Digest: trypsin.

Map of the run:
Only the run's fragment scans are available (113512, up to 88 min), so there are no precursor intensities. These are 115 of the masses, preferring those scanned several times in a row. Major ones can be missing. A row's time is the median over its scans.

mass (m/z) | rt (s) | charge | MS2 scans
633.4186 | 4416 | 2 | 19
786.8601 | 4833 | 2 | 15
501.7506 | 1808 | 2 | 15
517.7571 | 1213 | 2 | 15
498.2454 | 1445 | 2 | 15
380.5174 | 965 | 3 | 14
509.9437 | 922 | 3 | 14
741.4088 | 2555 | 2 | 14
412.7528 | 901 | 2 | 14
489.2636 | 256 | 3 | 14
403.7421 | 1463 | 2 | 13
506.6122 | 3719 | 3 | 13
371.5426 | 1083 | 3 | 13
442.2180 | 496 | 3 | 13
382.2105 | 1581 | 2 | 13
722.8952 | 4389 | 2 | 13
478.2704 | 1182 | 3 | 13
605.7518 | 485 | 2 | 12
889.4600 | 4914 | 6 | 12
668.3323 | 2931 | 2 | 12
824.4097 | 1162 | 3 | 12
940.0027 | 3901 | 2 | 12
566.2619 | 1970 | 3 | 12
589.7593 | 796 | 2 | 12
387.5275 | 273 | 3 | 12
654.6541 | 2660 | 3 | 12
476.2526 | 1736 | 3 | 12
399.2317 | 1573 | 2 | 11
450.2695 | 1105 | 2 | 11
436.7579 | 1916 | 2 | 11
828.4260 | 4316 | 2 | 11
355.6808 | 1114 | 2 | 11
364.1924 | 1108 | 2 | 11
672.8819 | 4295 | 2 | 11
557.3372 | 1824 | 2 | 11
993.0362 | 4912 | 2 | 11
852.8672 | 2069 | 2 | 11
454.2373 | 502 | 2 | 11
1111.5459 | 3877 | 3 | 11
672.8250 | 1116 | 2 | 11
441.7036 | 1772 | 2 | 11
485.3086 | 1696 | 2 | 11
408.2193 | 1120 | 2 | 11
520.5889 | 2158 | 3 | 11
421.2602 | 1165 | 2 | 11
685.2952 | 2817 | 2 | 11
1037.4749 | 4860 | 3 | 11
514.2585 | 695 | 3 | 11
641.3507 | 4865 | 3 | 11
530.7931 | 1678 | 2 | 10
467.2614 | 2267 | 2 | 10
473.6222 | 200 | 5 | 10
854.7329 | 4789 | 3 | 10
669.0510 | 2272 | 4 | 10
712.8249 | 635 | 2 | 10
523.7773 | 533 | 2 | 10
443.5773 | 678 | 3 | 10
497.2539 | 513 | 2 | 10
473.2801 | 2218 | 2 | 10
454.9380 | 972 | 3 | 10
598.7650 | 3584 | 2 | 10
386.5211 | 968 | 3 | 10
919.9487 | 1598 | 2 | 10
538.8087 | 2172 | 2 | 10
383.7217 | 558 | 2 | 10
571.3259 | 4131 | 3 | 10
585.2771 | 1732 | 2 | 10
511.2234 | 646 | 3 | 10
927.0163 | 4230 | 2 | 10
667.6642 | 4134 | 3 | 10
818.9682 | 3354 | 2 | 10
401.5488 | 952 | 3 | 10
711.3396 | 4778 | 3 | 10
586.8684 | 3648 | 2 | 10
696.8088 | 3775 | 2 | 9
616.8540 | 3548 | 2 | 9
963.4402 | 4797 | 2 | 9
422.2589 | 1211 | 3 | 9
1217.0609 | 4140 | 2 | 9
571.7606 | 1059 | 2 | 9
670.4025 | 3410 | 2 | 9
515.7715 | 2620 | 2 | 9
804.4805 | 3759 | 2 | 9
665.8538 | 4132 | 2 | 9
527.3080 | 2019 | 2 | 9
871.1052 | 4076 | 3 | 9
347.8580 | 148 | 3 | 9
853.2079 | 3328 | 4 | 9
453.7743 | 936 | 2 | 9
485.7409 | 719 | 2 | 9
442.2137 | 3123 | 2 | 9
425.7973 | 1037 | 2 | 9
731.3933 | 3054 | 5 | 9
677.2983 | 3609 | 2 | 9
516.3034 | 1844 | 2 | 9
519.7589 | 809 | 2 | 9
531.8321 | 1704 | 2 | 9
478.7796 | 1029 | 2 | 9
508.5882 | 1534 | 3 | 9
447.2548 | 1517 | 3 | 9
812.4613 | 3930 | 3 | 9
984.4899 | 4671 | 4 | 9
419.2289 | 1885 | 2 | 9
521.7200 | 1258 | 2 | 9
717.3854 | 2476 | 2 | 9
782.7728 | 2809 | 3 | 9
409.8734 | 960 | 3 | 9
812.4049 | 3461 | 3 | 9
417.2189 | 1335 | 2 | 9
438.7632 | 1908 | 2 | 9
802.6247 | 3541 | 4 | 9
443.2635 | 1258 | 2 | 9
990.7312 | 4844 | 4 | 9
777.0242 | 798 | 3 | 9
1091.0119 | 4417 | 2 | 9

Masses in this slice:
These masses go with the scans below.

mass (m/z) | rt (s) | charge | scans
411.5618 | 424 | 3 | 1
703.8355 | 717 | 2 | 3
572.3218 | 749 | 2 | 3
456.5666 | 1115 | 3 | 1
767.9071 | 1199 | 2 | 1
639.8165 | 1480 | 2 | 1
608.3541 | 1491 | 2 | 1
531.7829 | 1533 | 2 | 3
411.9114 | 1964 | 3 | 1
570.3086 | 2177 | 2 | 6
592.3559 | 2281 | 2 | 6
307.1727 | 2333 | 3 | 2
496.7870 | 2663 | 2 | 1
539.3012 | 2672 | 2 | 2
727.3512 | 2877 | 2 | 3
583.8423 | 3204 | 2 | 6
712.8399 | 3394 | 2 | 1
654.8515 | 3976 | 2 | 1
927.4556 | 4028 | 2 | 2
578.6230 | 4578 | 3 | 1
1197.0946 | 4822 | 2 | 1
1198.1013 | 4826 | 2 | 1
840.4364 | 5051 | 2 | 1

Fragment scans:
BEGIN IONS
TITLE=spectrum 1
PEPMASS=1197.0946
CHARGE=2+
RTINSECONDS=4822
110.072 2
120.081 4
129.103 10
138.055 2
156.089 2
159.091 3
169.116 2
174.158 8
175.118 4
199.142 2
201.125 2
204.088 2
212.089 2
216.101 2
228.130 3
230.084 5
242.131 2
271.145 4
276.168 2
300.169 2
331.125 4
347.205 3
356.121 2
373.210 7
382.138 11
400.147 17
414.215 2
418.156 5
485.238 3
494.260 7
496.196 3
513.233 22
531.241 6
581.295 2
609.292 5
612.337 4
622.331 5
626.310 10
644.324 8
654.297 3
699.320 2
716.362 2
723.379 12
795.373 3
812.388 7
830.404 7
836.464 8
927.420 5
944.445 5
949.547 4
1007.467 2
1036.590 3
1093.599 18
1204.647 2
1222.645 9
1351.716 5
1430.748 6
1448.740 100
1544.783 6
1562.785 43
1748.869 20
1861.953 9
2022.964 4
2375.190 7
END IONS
ID: DNTSILWNPEEGSLLTQFATR as its M+1 isotope
Assignment confidence: near certain
Close rivals: none close
Peak assignments: immonium F at 120.081; immonium W at 159.091; y1 at 175.118; int. SI at 201.125; y2 at 276.168; int. LW at 300.169; b3 at 331.125; y3 at 347.205; b4-H2O at 400.147; int. LWN at 414.215; b4 at 418.156; b5-H2O at 513.233; b5 at 531.241; y5 at 622.331; b6-H2O at 626.310; b6 at 644.324; y13-NH3(2+) at 716.362; y6 at 723.379; b7-H2O at 812.388; b7 at 830.404; y7 at 836.464; b8-NH3 at 927.420; b8 at 944.445; y8 at 949.547; y9 at 1036.590; y10 at 1093.599; y11-H2O at 1204.647; y11 at 1222.645; y13 at 1448.740; y14-H2O at 1544.783; y14 at 1562.785; y15 at 1748.869; y16 at 1861.953

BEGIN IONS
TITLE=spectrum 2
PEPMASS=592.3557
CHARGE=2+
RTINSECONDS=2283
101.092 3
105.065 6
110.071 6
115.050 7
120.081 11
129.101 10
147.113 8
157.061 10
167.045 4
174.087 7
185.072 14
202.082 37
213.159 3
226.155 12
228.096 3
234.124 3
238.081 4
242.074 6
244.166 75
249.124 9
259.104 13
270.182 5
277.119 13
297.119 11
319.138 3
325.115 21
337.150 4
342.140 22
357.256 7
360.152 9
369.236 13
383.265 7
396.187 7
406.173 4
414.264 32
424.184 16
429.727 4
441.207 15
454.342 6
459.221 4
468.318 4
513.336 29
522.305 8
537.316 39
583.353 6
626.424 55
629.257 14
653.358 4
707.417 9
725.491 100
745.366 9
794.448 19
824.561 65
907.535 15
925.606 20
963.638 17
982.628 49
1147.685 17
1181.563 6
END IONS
ID: SNGTVVLVGLPK
Assignment confidence: near certain
Close rivals: none close
Peak assignments: y1-H2O at 129.101; y1 at 147.113; a2 at 174.087; b2 at 202.082; int. VL at 213.159; y2-H2O at 226.155; b3-NH3 at 242.074; y2 at 244.166; b3 at 259.104; int. LVG at 270.182; b4-H2O at 342.140; b4 at 360.152; int. LVGL at 383.265; b5-H2O at 441.207; b5 at 459.221; y5 at 513.336; prec-H2O(2+) at 583.353; y6 at 626.424; b7-H2O at 653.358; y7 at 725.491; y8 at 824.561; y9 at 925.606; y10 at 982.628

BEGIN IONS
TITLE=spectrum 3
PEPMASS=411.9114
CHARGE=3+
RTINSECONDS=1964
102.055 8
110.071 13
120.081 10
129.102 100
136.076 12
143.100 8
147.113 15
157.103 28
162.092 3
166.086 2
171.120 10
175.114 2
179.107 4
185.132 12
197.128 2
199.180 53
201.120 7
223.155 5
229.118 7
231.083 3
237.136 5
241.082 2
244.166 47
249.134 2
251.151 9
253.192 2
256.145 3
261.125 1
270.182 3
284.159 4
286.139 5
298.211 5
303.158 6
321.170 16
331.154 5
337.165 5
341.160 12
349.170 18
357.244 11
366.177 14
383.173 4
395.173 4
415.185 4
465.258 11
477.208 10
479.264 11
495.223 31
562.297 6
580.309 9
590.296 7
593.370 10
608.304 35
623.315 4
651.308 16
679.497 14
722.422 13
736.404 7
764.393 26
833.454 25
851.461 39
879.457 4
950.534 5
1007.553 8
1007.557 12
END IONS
ID: ILGVEEVHIPK
Assignment confidence: near certain
Close rivals: none close
Peak assignments: immonium E at 102.055; immonium H at 110.071; y1-H2O at 129.102; y1 at 147.113; a2 at 199.180; y2 at 244.166; int. LGV at 270.182; int. GVE at 286.139; y3 at 357.244; int. EVH at 366.177; int. GVEE at 415.185; int. EVHI at 479.264; int. EEVH at 495.223; y5 at 593.370; y6 at 722.422; y7-H2O at 833.454; y7 at 851.461; y8 at 950.534; y9 at 1007.553

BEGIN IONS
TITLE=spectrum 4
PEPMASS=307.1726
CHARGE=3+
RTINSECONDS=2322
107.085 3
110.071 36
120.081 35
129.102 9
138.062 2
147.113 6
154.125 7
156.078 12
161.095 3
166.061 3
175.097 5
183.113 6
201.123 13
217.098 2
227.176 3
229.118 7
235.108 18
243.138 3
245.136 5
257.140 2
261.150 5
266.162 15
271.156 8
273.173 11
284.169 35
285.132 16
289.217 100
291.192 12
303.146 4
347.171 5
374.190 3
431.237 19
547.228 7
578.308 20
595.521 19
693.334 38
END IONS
ID: LLDFFHK
Assignment confidence: near certain
Close rivals: none close
Peak assignments: immonium H at 110.071; immonium F at 120.081; y1-H2O at 129.102; y1 at 147.113; b2 at 227.176; y2-H2O at 266.162; y2 at 284.169; y5(2+) at 347.171; y3 at 431.237; int. DFFH at 547.228; y4 at 578.308; y5 at 693.334

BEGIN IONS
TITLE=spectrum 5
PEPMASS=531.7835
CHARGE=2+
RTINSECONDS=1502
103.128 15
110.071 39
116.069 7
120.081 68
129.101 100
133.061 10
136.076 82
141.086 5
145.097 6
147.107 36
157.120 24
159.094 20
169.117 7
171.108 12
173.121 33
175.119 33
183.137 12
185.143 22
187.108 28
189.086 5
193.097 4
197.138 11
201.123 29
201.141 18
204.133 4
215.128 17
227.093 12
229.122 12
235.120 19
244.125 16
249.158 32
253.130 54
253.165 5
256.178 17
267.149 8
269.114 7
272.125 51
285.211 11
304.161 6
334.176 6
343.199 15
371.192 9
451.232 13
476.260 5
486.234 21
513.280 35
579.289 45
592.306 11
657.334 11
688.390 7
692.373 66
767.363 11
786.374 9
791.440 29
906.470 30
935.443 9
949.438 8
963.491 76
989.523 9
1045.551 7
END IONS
ID: VGDVIQFER
Assignment confidence: near certain
Close rivals: none close
Peak assignments: immonium F at 120.081; a2 at 129.101; y1 at 175.119; b3 at 272.125; y2 at 304.161; a4 at 343.199; b4 at 371.192; y3 at 451.232; y4 at 579.289; y5 at 692.373; y6 at 791.440; y7 at 906.470; y8 at 963.491

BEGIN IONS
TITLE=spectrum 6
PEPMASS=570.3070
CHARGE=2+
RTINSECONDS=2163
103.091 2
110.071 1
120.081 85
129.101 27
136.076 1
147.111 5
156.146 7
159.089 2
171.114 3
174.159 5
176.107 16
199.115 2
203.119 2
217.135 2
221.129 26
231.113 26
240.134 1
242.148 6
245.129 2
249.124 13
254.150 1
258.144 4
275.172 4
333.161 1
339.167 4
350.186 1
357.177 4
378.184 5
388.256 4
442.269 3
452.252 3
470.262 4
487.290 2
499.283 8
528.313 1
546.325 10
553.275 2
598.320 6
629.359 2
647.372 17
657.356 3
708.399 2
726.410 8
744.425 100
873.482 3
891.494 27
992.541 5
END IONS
ID: FTFPTGTLQK
Assignment confidence: near certain
Close rivals: none close
Peak assignments: immonium F at 120.081; y1-H2O at 129.101; y1 at 147.111; int. FP-CO at 217.135; a2 at 221.129; b2-H2O at 231.113; int. LQ at 242.148; int. FP at 245.129; b2 at 249.124; y2-NH3 at 258.144; y2 at 275.172; int. PTGT at 357.177; b3-H2O at 378.184; y3 at 388.256; int. PTGTL at 470.262; y5-H2O at 528.313; y5 at 546.325; int. PTGTLQ at 598.320; y6-H2O at 629.359; y6 at 647.372; y7-H2O at 726.410; y7 at 744.425; y8-H2O at 873.482; y8 at 891.494; y9 at 992.541

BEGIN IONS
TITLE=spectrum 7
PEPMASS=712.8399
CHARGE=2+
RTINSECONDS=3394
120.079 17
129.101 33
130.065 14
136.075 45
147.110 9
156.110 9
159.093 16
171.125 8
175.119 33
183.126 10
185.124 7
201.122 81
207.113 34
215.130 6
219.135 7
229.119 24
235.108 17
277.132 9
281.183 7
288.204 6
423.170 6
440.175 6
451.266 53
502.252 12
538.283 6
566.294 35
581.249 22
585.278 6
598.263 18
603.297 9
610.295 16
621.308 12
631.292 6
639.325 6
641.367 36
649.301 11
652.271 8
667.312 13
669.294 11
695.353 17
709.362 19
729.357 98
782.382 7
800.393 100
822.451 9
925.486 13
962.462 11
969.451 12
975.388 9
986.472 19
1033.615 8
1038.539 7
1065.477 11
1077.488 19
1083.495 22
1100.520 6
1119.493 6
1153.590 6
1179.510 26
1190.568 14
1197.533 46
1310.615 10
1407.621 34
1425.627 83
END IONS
ID: AYLDYFNYLDK
Assignment confidence: likely
Close rivals: none close
Peak assignments: immonium F at 120.079; y1-H2O at 129.101; immonium Y at 136.075; a2 at 207.113; b2 at 235.108; y4 at 538.283; y6-NH3 at 782.382; y7 at 962.462; y8 at 1077.488; y9 at 1190.568

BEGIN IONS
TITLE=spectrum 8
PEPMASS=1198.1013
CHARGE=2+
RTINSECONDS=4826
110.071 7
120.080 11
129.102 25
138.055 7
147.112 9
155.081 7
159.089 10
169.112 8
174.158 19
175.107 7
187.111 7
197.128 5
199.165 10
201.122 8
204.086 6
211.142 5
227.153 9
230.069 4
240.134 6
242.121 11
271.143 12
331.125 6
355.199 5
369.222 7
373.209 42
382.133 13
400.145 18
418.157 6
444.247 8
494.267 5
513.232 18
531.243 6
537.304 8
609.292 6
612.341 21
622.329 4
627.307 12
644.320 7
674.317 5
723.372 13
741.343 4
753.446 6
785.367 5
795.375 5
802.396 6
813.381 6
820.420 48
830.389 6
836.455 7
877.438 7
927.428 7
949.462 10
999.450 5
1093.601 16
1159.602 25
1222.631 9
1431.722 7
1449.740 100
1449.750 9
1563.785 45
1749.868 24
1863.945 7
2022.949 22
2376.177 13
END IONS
ID: DNTSILWNPEEGSLLTQFATR as its M+3 isotope
Assignment confidence: near certain
Close rivals: none close
Peak assignments: immonium F at 120.080; immonium W at 159.089; b3 at 331.125; b4-H2O at 400.145; b4 at 418.157; y4 at 494.267; b5-H2O at 513.232; b5 at 531.243; y5 at 622.329; b6-NH3 at 627.307; b6 at 644.320; y6 at 723.372; b7-NH3 at 813.381; b7 at 830.389; y7 at 836.455; b8-NH3 at 927.428; y10 at 1093.601; y11 at 1222.631; y13-NH3 at 1431.722

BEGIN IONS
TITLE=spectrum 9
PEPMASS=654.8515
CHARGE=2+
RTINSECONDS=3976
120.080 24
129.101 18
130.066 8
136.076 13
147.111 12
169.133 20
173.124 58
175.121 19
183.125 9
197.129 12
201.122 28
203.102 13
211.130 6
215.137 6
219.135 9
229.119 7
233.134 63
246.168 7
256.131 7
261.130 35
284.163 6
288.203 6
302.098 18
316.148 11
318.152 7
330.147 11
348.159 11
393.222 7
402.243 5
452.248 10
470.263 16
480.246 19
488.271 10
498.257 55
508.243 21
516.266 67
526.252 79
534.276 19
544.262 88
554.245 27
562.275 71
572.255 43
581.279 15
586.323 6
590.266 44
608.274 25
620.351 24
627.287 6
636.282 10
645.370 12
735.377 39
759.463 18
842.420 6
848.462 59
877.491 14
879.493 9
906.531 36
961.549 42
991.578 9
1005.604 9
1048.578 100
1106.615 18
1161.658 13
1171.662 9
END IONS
ID: M[Oxidation]LSILDNIFAR
Assignment confidence: near certain
Close rivals: none close
Peak assignments: immonium F at 120.080; y1 at 175.121; b2-CH4SO at 197.129; a2 at 233.134; b2 at 261.130; b3-CH4SO at 284.163; b3-H2O at 330.147; b3 at 348.159; y3 at 393.222; y5 at 620.351; y6 at 735.377; y7 at 848.462; y8 at 961.549; y9 at 1048.578; y10 at 1161.658

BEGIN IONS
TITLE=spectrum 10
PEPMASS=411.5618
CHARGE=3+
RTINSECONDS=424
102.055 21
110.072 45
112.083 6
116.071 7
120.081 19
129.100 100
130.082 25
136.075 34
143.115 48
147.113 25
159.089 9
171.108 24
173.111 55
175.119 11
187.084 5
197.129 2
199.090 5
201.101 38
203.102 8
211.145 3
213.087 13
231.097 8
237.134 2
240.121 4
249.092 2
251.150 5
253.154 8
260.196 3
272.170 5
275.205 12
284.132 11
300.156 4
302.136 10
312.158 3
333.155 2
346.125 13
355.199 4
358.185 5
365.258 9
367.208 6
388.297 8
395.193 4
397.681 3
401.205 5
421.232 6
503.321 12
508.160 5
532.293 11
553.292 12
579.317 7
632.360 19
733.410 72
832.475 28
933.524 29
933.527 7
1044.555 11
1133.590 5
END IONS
ID: VAETVTEDLKK
Assignment confidence: near certain
Close rivals: none close
Peak assignments: immonium E at 102.055; y1 at 147.113; y2 at 275.205; b3 at 300.156; int. AET at 302.136; int. TED at 346.125; y6(2+) at 367.208; y3 at 388.297; b4 at 401.205; y4 at 503.321; y5 at 632.360; y6 at 733.410; y7 at 832.475; y8 at 933.524; y9-H2O at 1044.555; y10 at 1133.590

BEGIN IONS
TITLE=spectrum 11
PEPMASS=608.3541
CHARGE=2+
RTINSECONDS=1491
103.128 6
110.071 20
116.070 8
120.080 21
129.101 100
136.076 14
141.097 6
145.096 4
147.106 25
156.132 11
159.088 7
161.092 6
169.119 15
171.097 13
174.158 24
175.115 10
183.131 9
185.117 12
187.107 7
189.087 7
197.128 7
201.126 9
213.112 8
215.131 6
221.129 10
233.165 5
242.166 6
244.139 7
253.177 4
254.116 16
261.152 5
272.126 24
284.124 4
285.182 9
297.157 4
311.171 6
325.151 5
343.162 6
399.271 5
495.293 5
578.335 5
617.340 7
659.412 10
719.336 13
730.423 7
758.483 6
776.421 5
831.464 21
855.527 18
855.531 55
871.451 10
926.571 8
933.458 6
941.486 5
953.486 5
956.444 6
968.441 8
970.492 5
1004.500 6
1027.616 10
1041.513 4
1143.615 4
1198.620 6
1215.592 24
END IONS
ID: STTAPVNIATLK
Assignment confidence: very likely
Close rivals: none close
Peak assignments: a2 at 161.092; b2 at 189.087; b3-H2O at 272.126; b4-H2O at 343.162; y6 at 659.412; y7 at 758.483; y8 at 855.531; y9 at 926.571; y10 at 1027.616

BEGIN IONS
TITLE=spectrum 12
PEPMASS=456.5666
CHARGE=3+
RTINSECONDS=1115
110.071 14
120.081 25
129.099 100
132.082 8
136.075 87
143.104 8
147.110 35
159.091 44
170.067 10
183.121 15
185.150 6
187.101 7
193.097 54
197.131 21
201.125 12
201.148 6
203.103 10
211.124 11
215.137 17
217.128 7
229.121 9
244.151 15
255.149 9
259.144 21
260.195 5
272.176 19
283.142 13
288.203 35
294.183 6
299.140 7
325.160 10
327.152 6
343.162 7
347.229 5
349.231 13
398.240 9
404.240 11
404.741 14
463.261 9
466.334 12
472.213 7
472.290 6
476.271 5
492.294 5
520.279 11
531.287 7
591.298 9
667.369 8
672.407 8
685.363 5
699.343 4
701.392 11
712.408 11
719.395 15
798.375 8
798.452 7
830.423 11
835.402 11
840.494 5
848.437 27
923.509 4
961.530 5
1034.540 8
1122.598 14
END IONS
ID: GYWIEKDESLK
Assignment confidence: near certain
Close rivals: none close
Peak assignments: immonium Y at 136.075; y1 at 147.110; immonium W at 159.091; a2 at 193.097; y2 at 260.195; y3 at 347.229; y4 at 476.271; y5 at 591.298; y6-H2O at 701.392; y6 at 719.395; y7-H2O at 830.423; y7 at 848.437; y8 at 961.530

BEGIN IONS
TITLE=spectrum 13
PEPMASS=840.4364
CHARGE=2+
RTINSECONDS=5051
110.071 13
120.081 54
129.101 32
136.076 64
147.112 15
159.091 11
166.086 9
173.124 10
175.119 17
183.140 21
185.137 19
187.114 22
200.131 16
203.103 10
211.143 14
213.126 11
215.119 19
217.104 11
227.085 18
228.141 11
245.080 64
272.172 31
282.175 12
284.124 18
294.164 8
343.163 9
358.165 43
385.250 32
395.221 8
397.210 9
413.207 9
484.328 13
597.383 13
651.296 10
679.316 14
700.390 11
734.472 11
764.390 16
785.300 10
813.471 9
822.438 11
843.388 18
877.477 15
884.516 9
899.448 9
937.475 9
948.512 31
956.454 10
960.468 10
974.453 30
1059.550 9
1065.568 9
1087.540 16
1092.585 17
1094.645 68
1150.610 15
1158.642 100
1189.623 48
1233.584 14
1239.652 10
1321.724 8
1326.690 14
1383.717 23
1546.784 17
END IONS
ID: EDLYPLALLM[Oxidation]DELK as its M+1 isotope
Assignment confidence: near certain
Close rivals: none close
Peak assignments: immonium Y at 136.076; y1 at 147.112; b2 at 245.080; b3 at 358.165; y5 at 651.296; y6-CH4SO at 700.390; y6 at 764.390; y7-CH4SO at 813.471; y7 at 877.477; y8-CH4SO at 884.516; y8 at 948.512; y10-CH4SO at 1094.645; y10 at 1158.642; y11 at 1321.724

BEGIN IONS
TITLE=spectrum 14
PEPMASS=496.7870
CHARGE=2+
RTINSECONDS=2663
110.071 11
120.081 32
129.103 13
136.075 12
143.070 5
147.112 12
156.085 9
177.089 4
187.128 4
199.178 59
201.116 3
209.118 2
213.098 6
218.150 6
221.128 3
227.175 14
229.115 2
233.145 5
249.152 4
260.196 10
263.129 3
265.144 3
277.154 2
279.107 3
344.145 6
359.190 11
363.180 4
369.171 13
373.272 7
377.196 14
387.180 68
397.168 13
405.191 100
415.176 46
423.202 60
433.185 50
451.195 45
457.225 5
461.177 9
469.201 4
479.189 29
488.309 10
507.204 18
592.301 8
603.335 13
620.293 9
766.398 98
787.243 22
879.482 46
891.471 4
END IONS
ID: ILYDDLLK
Assignment confidence: near certain
Close rivals: none close
Peak assignments: y1-H2O at 129.103; immonium Y at 136.075; y1 at 147.112; a2 at 199.178; b2 at 227.175; y2 at 260.196; int. DDL at 344.145; y4 at 488.309; a5 at 592.301; y5 at 603.335; b5 at 620.293; y6 at 766.398; y7 at 879.482

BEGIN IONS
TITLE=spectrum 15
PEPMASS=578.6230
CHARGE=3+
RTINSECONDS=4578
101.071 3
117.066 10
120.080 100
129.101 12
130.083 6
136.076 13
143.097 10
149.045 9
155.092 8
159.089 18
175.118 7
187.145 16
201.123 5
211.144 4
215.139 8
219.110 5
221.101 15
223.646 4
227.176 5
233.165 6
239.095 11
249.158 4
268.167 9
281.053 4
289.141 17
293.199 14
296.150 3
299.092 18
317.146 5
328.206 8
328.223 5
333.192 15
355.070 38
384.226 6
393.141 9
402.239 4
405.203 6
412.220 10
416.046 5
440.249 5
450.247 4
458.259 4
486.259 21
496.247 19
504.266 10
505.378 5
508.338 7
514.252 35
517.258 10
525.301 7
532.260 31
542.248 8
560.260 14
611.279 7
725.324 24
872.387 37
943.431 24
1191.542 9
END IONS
ID: GSATILFTAFNDYWK
Assignment confidence: near certain
Close rivals: none close
Peak assignments: a2 at 117.066; immonium F at 120.080; y1-H2O at 129.101; immonium Y at 136.076; immonium W at 159.089; int. TI-CO at 187.145; int. TI at 215.139; int. AF at 219.110; int. IL at 227.176; b4 at 317.146; int. TIL at 328.223; y2 at 333.192; int. NDY at 393.141; b5-H2O at 412.220; y3 at 496.247; b6-H2O at 525.301; y4 at 611.279; y5 at 725.324; y6 at 872.387; y7 at 943.431; y9 at 1191.542

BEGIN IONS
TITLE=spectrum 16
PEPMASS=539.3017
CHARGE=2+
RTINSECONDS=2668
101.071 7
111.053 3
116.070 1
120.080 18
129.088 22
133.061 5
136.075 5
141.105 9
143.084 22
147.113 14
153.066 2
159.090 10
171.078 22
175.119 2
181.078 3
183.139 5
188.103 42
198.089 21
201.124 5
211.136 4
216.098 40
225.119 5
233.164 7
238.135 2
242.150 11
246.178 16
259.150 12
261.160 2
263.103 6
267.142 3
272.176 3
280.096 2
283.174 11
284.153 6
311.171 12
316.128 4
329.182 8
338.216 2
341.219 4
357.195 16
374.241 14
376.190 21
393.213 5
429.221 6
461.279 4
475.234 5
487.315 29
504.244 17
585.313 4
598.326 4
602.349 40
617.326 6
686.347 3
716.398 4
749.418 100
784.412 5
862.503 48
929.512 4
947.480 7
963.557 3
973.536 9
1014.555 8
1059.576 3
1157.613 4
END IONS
ID: NTLFDIQVK
Assignment confidence: near certain
Close rivals: none close
Peak assignments: immonium Q at 101.071; immonium F at 120.080; y1 at 147.113; a2 at 188.103; b2-H2O at 198.089; b2 at 216.098; int. LF-CO at 233.164; int. IQ at 242.150; y2 at 246.178; int. LF at 261.160; int. FD at 263.103; b3-H2O at 311.171; b3 at 329.182; int. IQV at 341.219; y3 at 374.241; int. FDIQ at 504.244; y5 at 602.349; b6-H2O at 686.347; y6 at 749.418; y7 at 862.503; y8 at 963.557

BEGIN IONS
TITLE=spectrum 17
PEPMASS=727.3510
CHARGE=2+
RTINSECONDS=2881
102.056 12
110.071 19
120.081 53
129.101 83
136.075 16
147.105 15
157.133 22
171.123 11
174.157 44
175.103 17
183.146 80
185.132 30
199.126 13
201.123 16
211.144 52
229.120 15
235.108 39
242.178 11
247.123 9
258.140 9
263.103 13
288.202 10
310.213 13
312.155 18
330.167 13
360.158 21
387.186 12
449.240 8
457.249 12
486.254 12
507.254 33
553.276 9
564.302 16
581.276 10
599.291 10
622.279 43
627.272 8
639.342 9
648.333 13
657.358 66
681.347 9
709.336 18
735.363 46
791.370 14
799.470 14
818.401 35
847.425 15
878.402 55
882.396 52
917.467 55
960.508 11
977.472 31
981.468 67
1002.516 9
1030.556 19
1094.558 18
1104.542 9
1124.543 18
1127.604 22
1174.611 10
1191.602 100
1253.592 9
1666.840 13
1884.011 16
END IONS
ID: LSEFVSSWDLDR
Assignment confidence: very likely
Close rivals: none close
Peak assignments: immonium E at 102.056; immonium F at 120.081; b2 at 201.123; b3-H2O at 312.155; b3 at 330.167; y6-H2O(2+) at 387.186; y6 at 791.370; y7 at 878.402; y8 at 977.472; y9 at 1124.543; y10 at 1253.592

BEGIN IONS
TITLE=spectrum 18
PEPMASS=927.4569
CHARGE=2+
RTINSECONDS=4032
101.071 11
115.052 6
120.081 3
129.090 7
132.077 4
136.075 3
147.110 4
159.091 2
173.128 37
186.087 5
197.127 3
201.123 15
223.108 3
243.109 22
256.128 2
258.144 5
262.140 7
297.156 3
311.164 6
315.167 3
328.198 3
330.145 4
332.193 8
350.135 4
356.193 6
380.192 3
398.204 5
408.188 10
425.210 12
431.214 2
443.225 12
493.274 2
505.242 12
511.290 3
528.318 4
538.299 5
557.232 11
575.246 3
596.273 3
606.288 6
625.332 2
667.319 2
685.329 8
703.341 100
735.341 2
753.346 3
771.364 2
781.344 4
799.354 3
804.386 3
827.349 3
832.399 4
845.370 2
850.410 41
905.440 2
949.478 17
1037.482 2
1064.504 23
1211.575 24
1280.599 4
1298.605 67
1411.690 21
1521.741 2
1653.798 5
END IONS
ID: SIGGQISFDVFPTGWDK
Assignment confidence: near certain
Close rivals: none close
Peak assignments: immonium Q at 101.071; immonium F at 120.081; immonium W at 159.091; a2 at 173.128; int. GQ at 186.087; b2 at 201.123; int. GGQ at 243.109; int. PTG at 256.128; b3 at 258.144; y2 at 262.140; b4-H2O at 297.156; b4 at 315.167; int. SFD at 350.135; int. IGGQ at 356.193; b5-H2O at 425.210; b5 at 443.225; y4 at 505.242; b6-H2O at 538.299; int. PTGWD at 557.232; y5 at 606.288; b7-H2O at 625.332; y6-H2O at 685.329; y6 at 703.341; y7-H2O at 832.399; y7 at 850.410; b9 at 905.440; y8 at 949.478; y9 at 1064.504; y10 at 1211.575; y11-H2O at 1280.599; y11 at 1298.605; y12 at 1411.690; y13-H2O at 1521.741; y15 at 1653.798

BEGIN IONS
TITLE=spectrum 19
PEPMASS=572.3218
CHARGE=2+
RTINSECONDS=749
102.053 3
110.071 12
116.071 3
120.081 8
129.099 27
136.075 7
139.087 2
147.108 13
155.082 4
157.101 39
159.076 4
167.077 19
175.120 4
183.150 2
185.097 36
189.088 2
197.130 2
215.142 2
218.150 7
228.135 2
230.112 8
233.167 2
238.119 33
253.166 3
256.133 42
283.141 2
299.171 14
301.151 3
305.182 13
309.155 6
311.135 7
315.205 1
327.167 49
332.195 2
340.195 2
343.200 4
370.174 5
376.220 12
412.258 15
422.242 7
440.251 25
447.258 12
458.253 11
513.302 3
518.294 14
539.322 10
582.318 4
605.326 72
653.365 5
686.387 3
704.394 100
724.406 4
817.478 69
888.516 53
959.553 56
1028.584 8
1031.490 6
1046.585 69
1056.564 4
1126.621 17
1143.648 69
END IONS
ID: PSAALVSAAASAK
Assignment confidence: near certain
Close rivals: none close
Peak assignments: int. SA at 159.076; y2 at 218.150; a3 at 228.135; int. SAA at 230.112; b3-H2O at 238.119; b3 at 256.133; a4 at 299.171; int. SAAA at 301.151; y3 at 305.182; b4-H2O at 309.155; b4 at 327.167; int. SAAL at 343.200; y4 at 376.220; a5 at 412.258; b5-H2O at 422.242; b5 at 440.251; y5 at 447.258; y6 at 518.294; b6 at 539.322; y7 at 605.326; y8-H2O at 686.387; y8 at 704.394; y9 at 817.478; y10 at 888.516; y11 at 959.553; y12 at 1046.585

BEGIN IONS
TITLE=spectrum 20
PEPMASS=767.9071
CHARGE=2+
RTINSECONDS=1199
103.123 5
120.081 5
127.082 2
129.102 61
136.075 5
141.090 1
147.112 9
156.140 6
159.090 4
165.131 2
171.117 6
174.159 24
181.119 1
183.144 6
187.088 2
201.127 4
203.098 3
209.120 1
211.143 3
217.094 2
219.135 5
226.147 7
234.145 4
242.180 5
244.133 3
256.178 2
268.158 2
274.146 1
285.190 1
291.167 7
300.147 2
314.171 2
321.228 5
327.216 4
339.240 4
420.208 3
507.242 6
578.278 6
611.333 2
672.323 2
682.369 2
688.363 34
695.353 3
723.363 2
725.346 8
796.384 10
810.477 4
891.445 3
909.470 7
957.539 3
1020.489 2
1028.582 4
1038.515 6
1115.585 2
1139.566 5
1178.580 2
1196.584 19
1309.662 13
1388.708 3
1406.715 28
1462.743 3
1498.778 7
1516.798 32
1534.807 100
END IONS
ID: KPLGTELAFASEGSK
Assignment confidence: near certain
Close rivals: none close
Peak assignments: immonium F at 120.081; y1-H2O at 129.102; y1 at 147.112; y2 at 234.145; y3 at 291.167; int. ELA at 314.171; b3-H2O at 321.228; b3 at 339.240; y4 at 420.208; y5 at 507.242; y6 at 578.278; y14-NH3(2+) at 695.353; y7 at 725.346; y8 at 796.384; b8 at 810.477; y9 at 909.470; b9 at 957.539; y10-H2O at 1020.489; b10 at 1028.582; y10 at 1038.515; y11 at 1139.566; y12-H2O at 1178.580; y12 at 1196.584; y13 at 1309.662; b14 at 1388.708; y14 at 1406.715; prec at 1534.807

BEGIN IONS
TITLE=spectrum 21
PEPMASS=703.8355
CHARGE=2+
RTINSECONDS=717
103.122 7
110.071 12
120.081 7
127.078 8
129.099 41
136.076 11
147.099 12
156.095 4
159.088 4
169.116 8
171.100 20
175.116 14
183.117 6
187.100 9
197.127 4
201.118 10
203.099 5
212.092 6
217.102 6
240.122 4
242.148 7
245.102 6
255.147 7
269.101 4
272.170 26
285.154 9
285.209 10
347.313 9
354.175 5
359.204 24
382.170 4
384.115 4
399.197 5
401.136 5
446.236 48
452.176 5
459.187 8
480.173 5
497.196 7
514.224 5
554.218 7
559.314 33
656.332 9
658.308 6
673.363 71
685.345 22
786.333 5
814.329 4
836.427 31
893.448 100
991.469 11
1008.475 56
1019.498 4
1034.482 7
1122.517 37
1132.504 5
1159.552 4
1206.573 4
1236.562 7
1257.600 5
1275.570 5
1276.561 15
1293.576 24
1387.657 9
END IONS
ID: LGNNDGYNLSSPR
Assignment confidence: near certain
Close rivals: none close
Peak assignments: immonium Y at 136.076; y1 at 175.116; y2-NH3 at 255.147; y2 at 272.170; b3 at 285.154; y3 at 359.204; b4-NH3 at 382.170; b4 at 399.197; y4 at 446.236; b5-NH3 at 497.196; b5 at 514.224; b6-NH3 at 554.218; y5 at 559.314; y6-NH3 at 656.332; y6 at 673.363; y7 at 836.427; y8 at 893.448; y9 at 1008.475; y10 at 1122.517; y11 at 1236.562; y12-H2O at 1275.570; y12-NH3 at 1276.561; y12 at 1293.576

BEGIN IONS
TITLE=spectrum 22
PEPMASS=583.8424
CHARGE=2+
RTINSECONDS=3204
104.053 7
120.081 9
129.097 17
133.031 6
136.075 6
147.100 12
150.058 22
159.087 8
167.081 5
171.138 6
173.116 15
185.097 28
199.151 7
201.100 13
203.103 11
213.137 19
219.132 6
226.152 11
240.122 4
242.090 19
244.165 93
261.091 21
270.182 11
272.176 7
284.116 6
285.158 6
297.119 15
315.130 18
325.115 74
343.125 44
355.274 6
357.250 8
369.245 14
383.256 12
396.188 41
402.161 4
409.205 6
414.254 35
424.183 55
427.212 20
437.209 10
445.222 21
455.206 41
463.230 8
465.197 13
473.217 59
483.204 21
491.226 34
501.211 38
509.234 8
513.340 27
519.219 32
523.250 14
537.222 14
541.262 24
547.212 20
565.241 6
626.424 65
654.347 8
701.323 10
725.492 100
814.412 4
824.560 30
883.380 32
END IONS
Compared with scan 2, this peptide measures about 17.03 Da lighter. The peaks in common include that scan's y2, y5, y6, y7 and y8. Moved by the same mass: scan 2's b4 to 343.125.
ID: SN[Ammonia-loss]GTVVLVGLPK
Assignment confidence: likely
Close rivals: none close
Peak assignments: y2 at 244.165; int. LVG at 270.182; a4 at 315.130; b4-H2O at 325.115; b4 at 343.125; y3 at 357.250; b5-H2O at 424.183; y5 at 513.340; b6-H2O at 523.250; b6 at 541.262; y6 at 626.424; b7 at 654.347; y7 at 725.492; y8 at 824.560

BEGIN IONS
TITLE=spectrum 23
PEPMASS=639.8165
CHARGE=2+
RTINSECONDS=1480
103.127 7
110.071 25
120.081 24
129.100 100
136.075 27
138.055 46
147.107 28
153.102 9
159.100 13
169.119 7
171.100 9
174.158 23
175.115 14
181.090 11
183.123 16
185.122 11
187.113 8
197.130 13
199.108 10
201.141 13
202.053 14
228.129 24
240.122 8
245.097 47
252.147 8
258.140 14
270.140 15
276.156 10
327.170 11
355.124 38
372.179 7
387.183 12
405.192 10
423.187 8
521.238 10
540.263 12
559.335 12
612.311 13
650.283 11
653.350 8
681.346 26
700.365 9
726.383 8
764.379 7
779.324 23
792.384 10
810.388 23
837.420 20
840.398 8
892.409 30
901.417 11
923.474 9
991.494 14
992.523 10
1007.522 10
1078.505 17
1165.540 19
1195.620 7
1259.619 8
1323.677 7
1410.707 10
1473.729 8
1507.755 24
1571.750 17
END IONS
ID: ISSVIEEMQDK
Assignment confidence: very likely
Close rivals: none close
Peak assignments: b3-H2O at 270.140; y4 at 521.238; y5 at 650.283; y6 at 779.324; y7 at 892.409; y8 at 991.494; y9 at 1078.505; y10 at 1165.540

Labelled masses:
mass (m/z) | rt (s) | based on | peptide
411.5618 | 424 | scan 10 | VAETVTEDLKK
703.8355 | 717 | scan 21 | LGNNDGYNLSSPR
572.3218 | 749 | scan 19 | PSAALVSAAASAK
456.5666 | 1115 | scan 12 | GYWIEKDESLK
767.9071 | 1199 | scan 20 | KPLGTELAFASEGSK
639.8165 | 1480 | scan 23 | ISSVIEEMQDK
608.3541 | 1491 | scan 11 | STTAPVNIATLK
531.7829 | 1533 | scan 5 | VGDVIQFER
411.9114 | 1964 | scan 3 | ILGVEEVHIPK
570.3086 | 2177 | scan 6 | FTFPTGTLQK
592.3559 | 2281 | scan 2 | SNGTVVLVGLPK
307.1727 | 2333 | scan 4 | LLDFFHK
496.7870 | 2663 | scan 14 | ILYDDLLK
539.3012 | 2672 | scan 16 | NTLFDIQVK
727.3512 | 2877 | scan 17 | LSEFVSSWDLDR
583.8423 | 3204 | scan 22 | SN[Ammonia-loss]GTVVLVGLPK (uncertain)
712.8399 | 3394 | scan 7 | AYLDYFNYLDK (uncertain)
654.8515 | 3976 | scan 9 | M[Oxidation]LSILDNIFAR
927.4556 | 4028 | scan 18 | SIGGQISFDVFPTGWDK
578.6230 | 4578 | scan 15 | GSATILFTAFNDYWK
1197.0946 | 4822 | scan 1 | DNTSILWNPEEGSLLTQFATR as its M+1 isotope
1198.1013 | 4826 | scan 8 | DNTSILWNPEEGSLLTQFATR as its M+3 isotope
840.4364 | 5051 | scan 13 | EDLYPLALLM[Oxidation]DELK as its M+1 isotope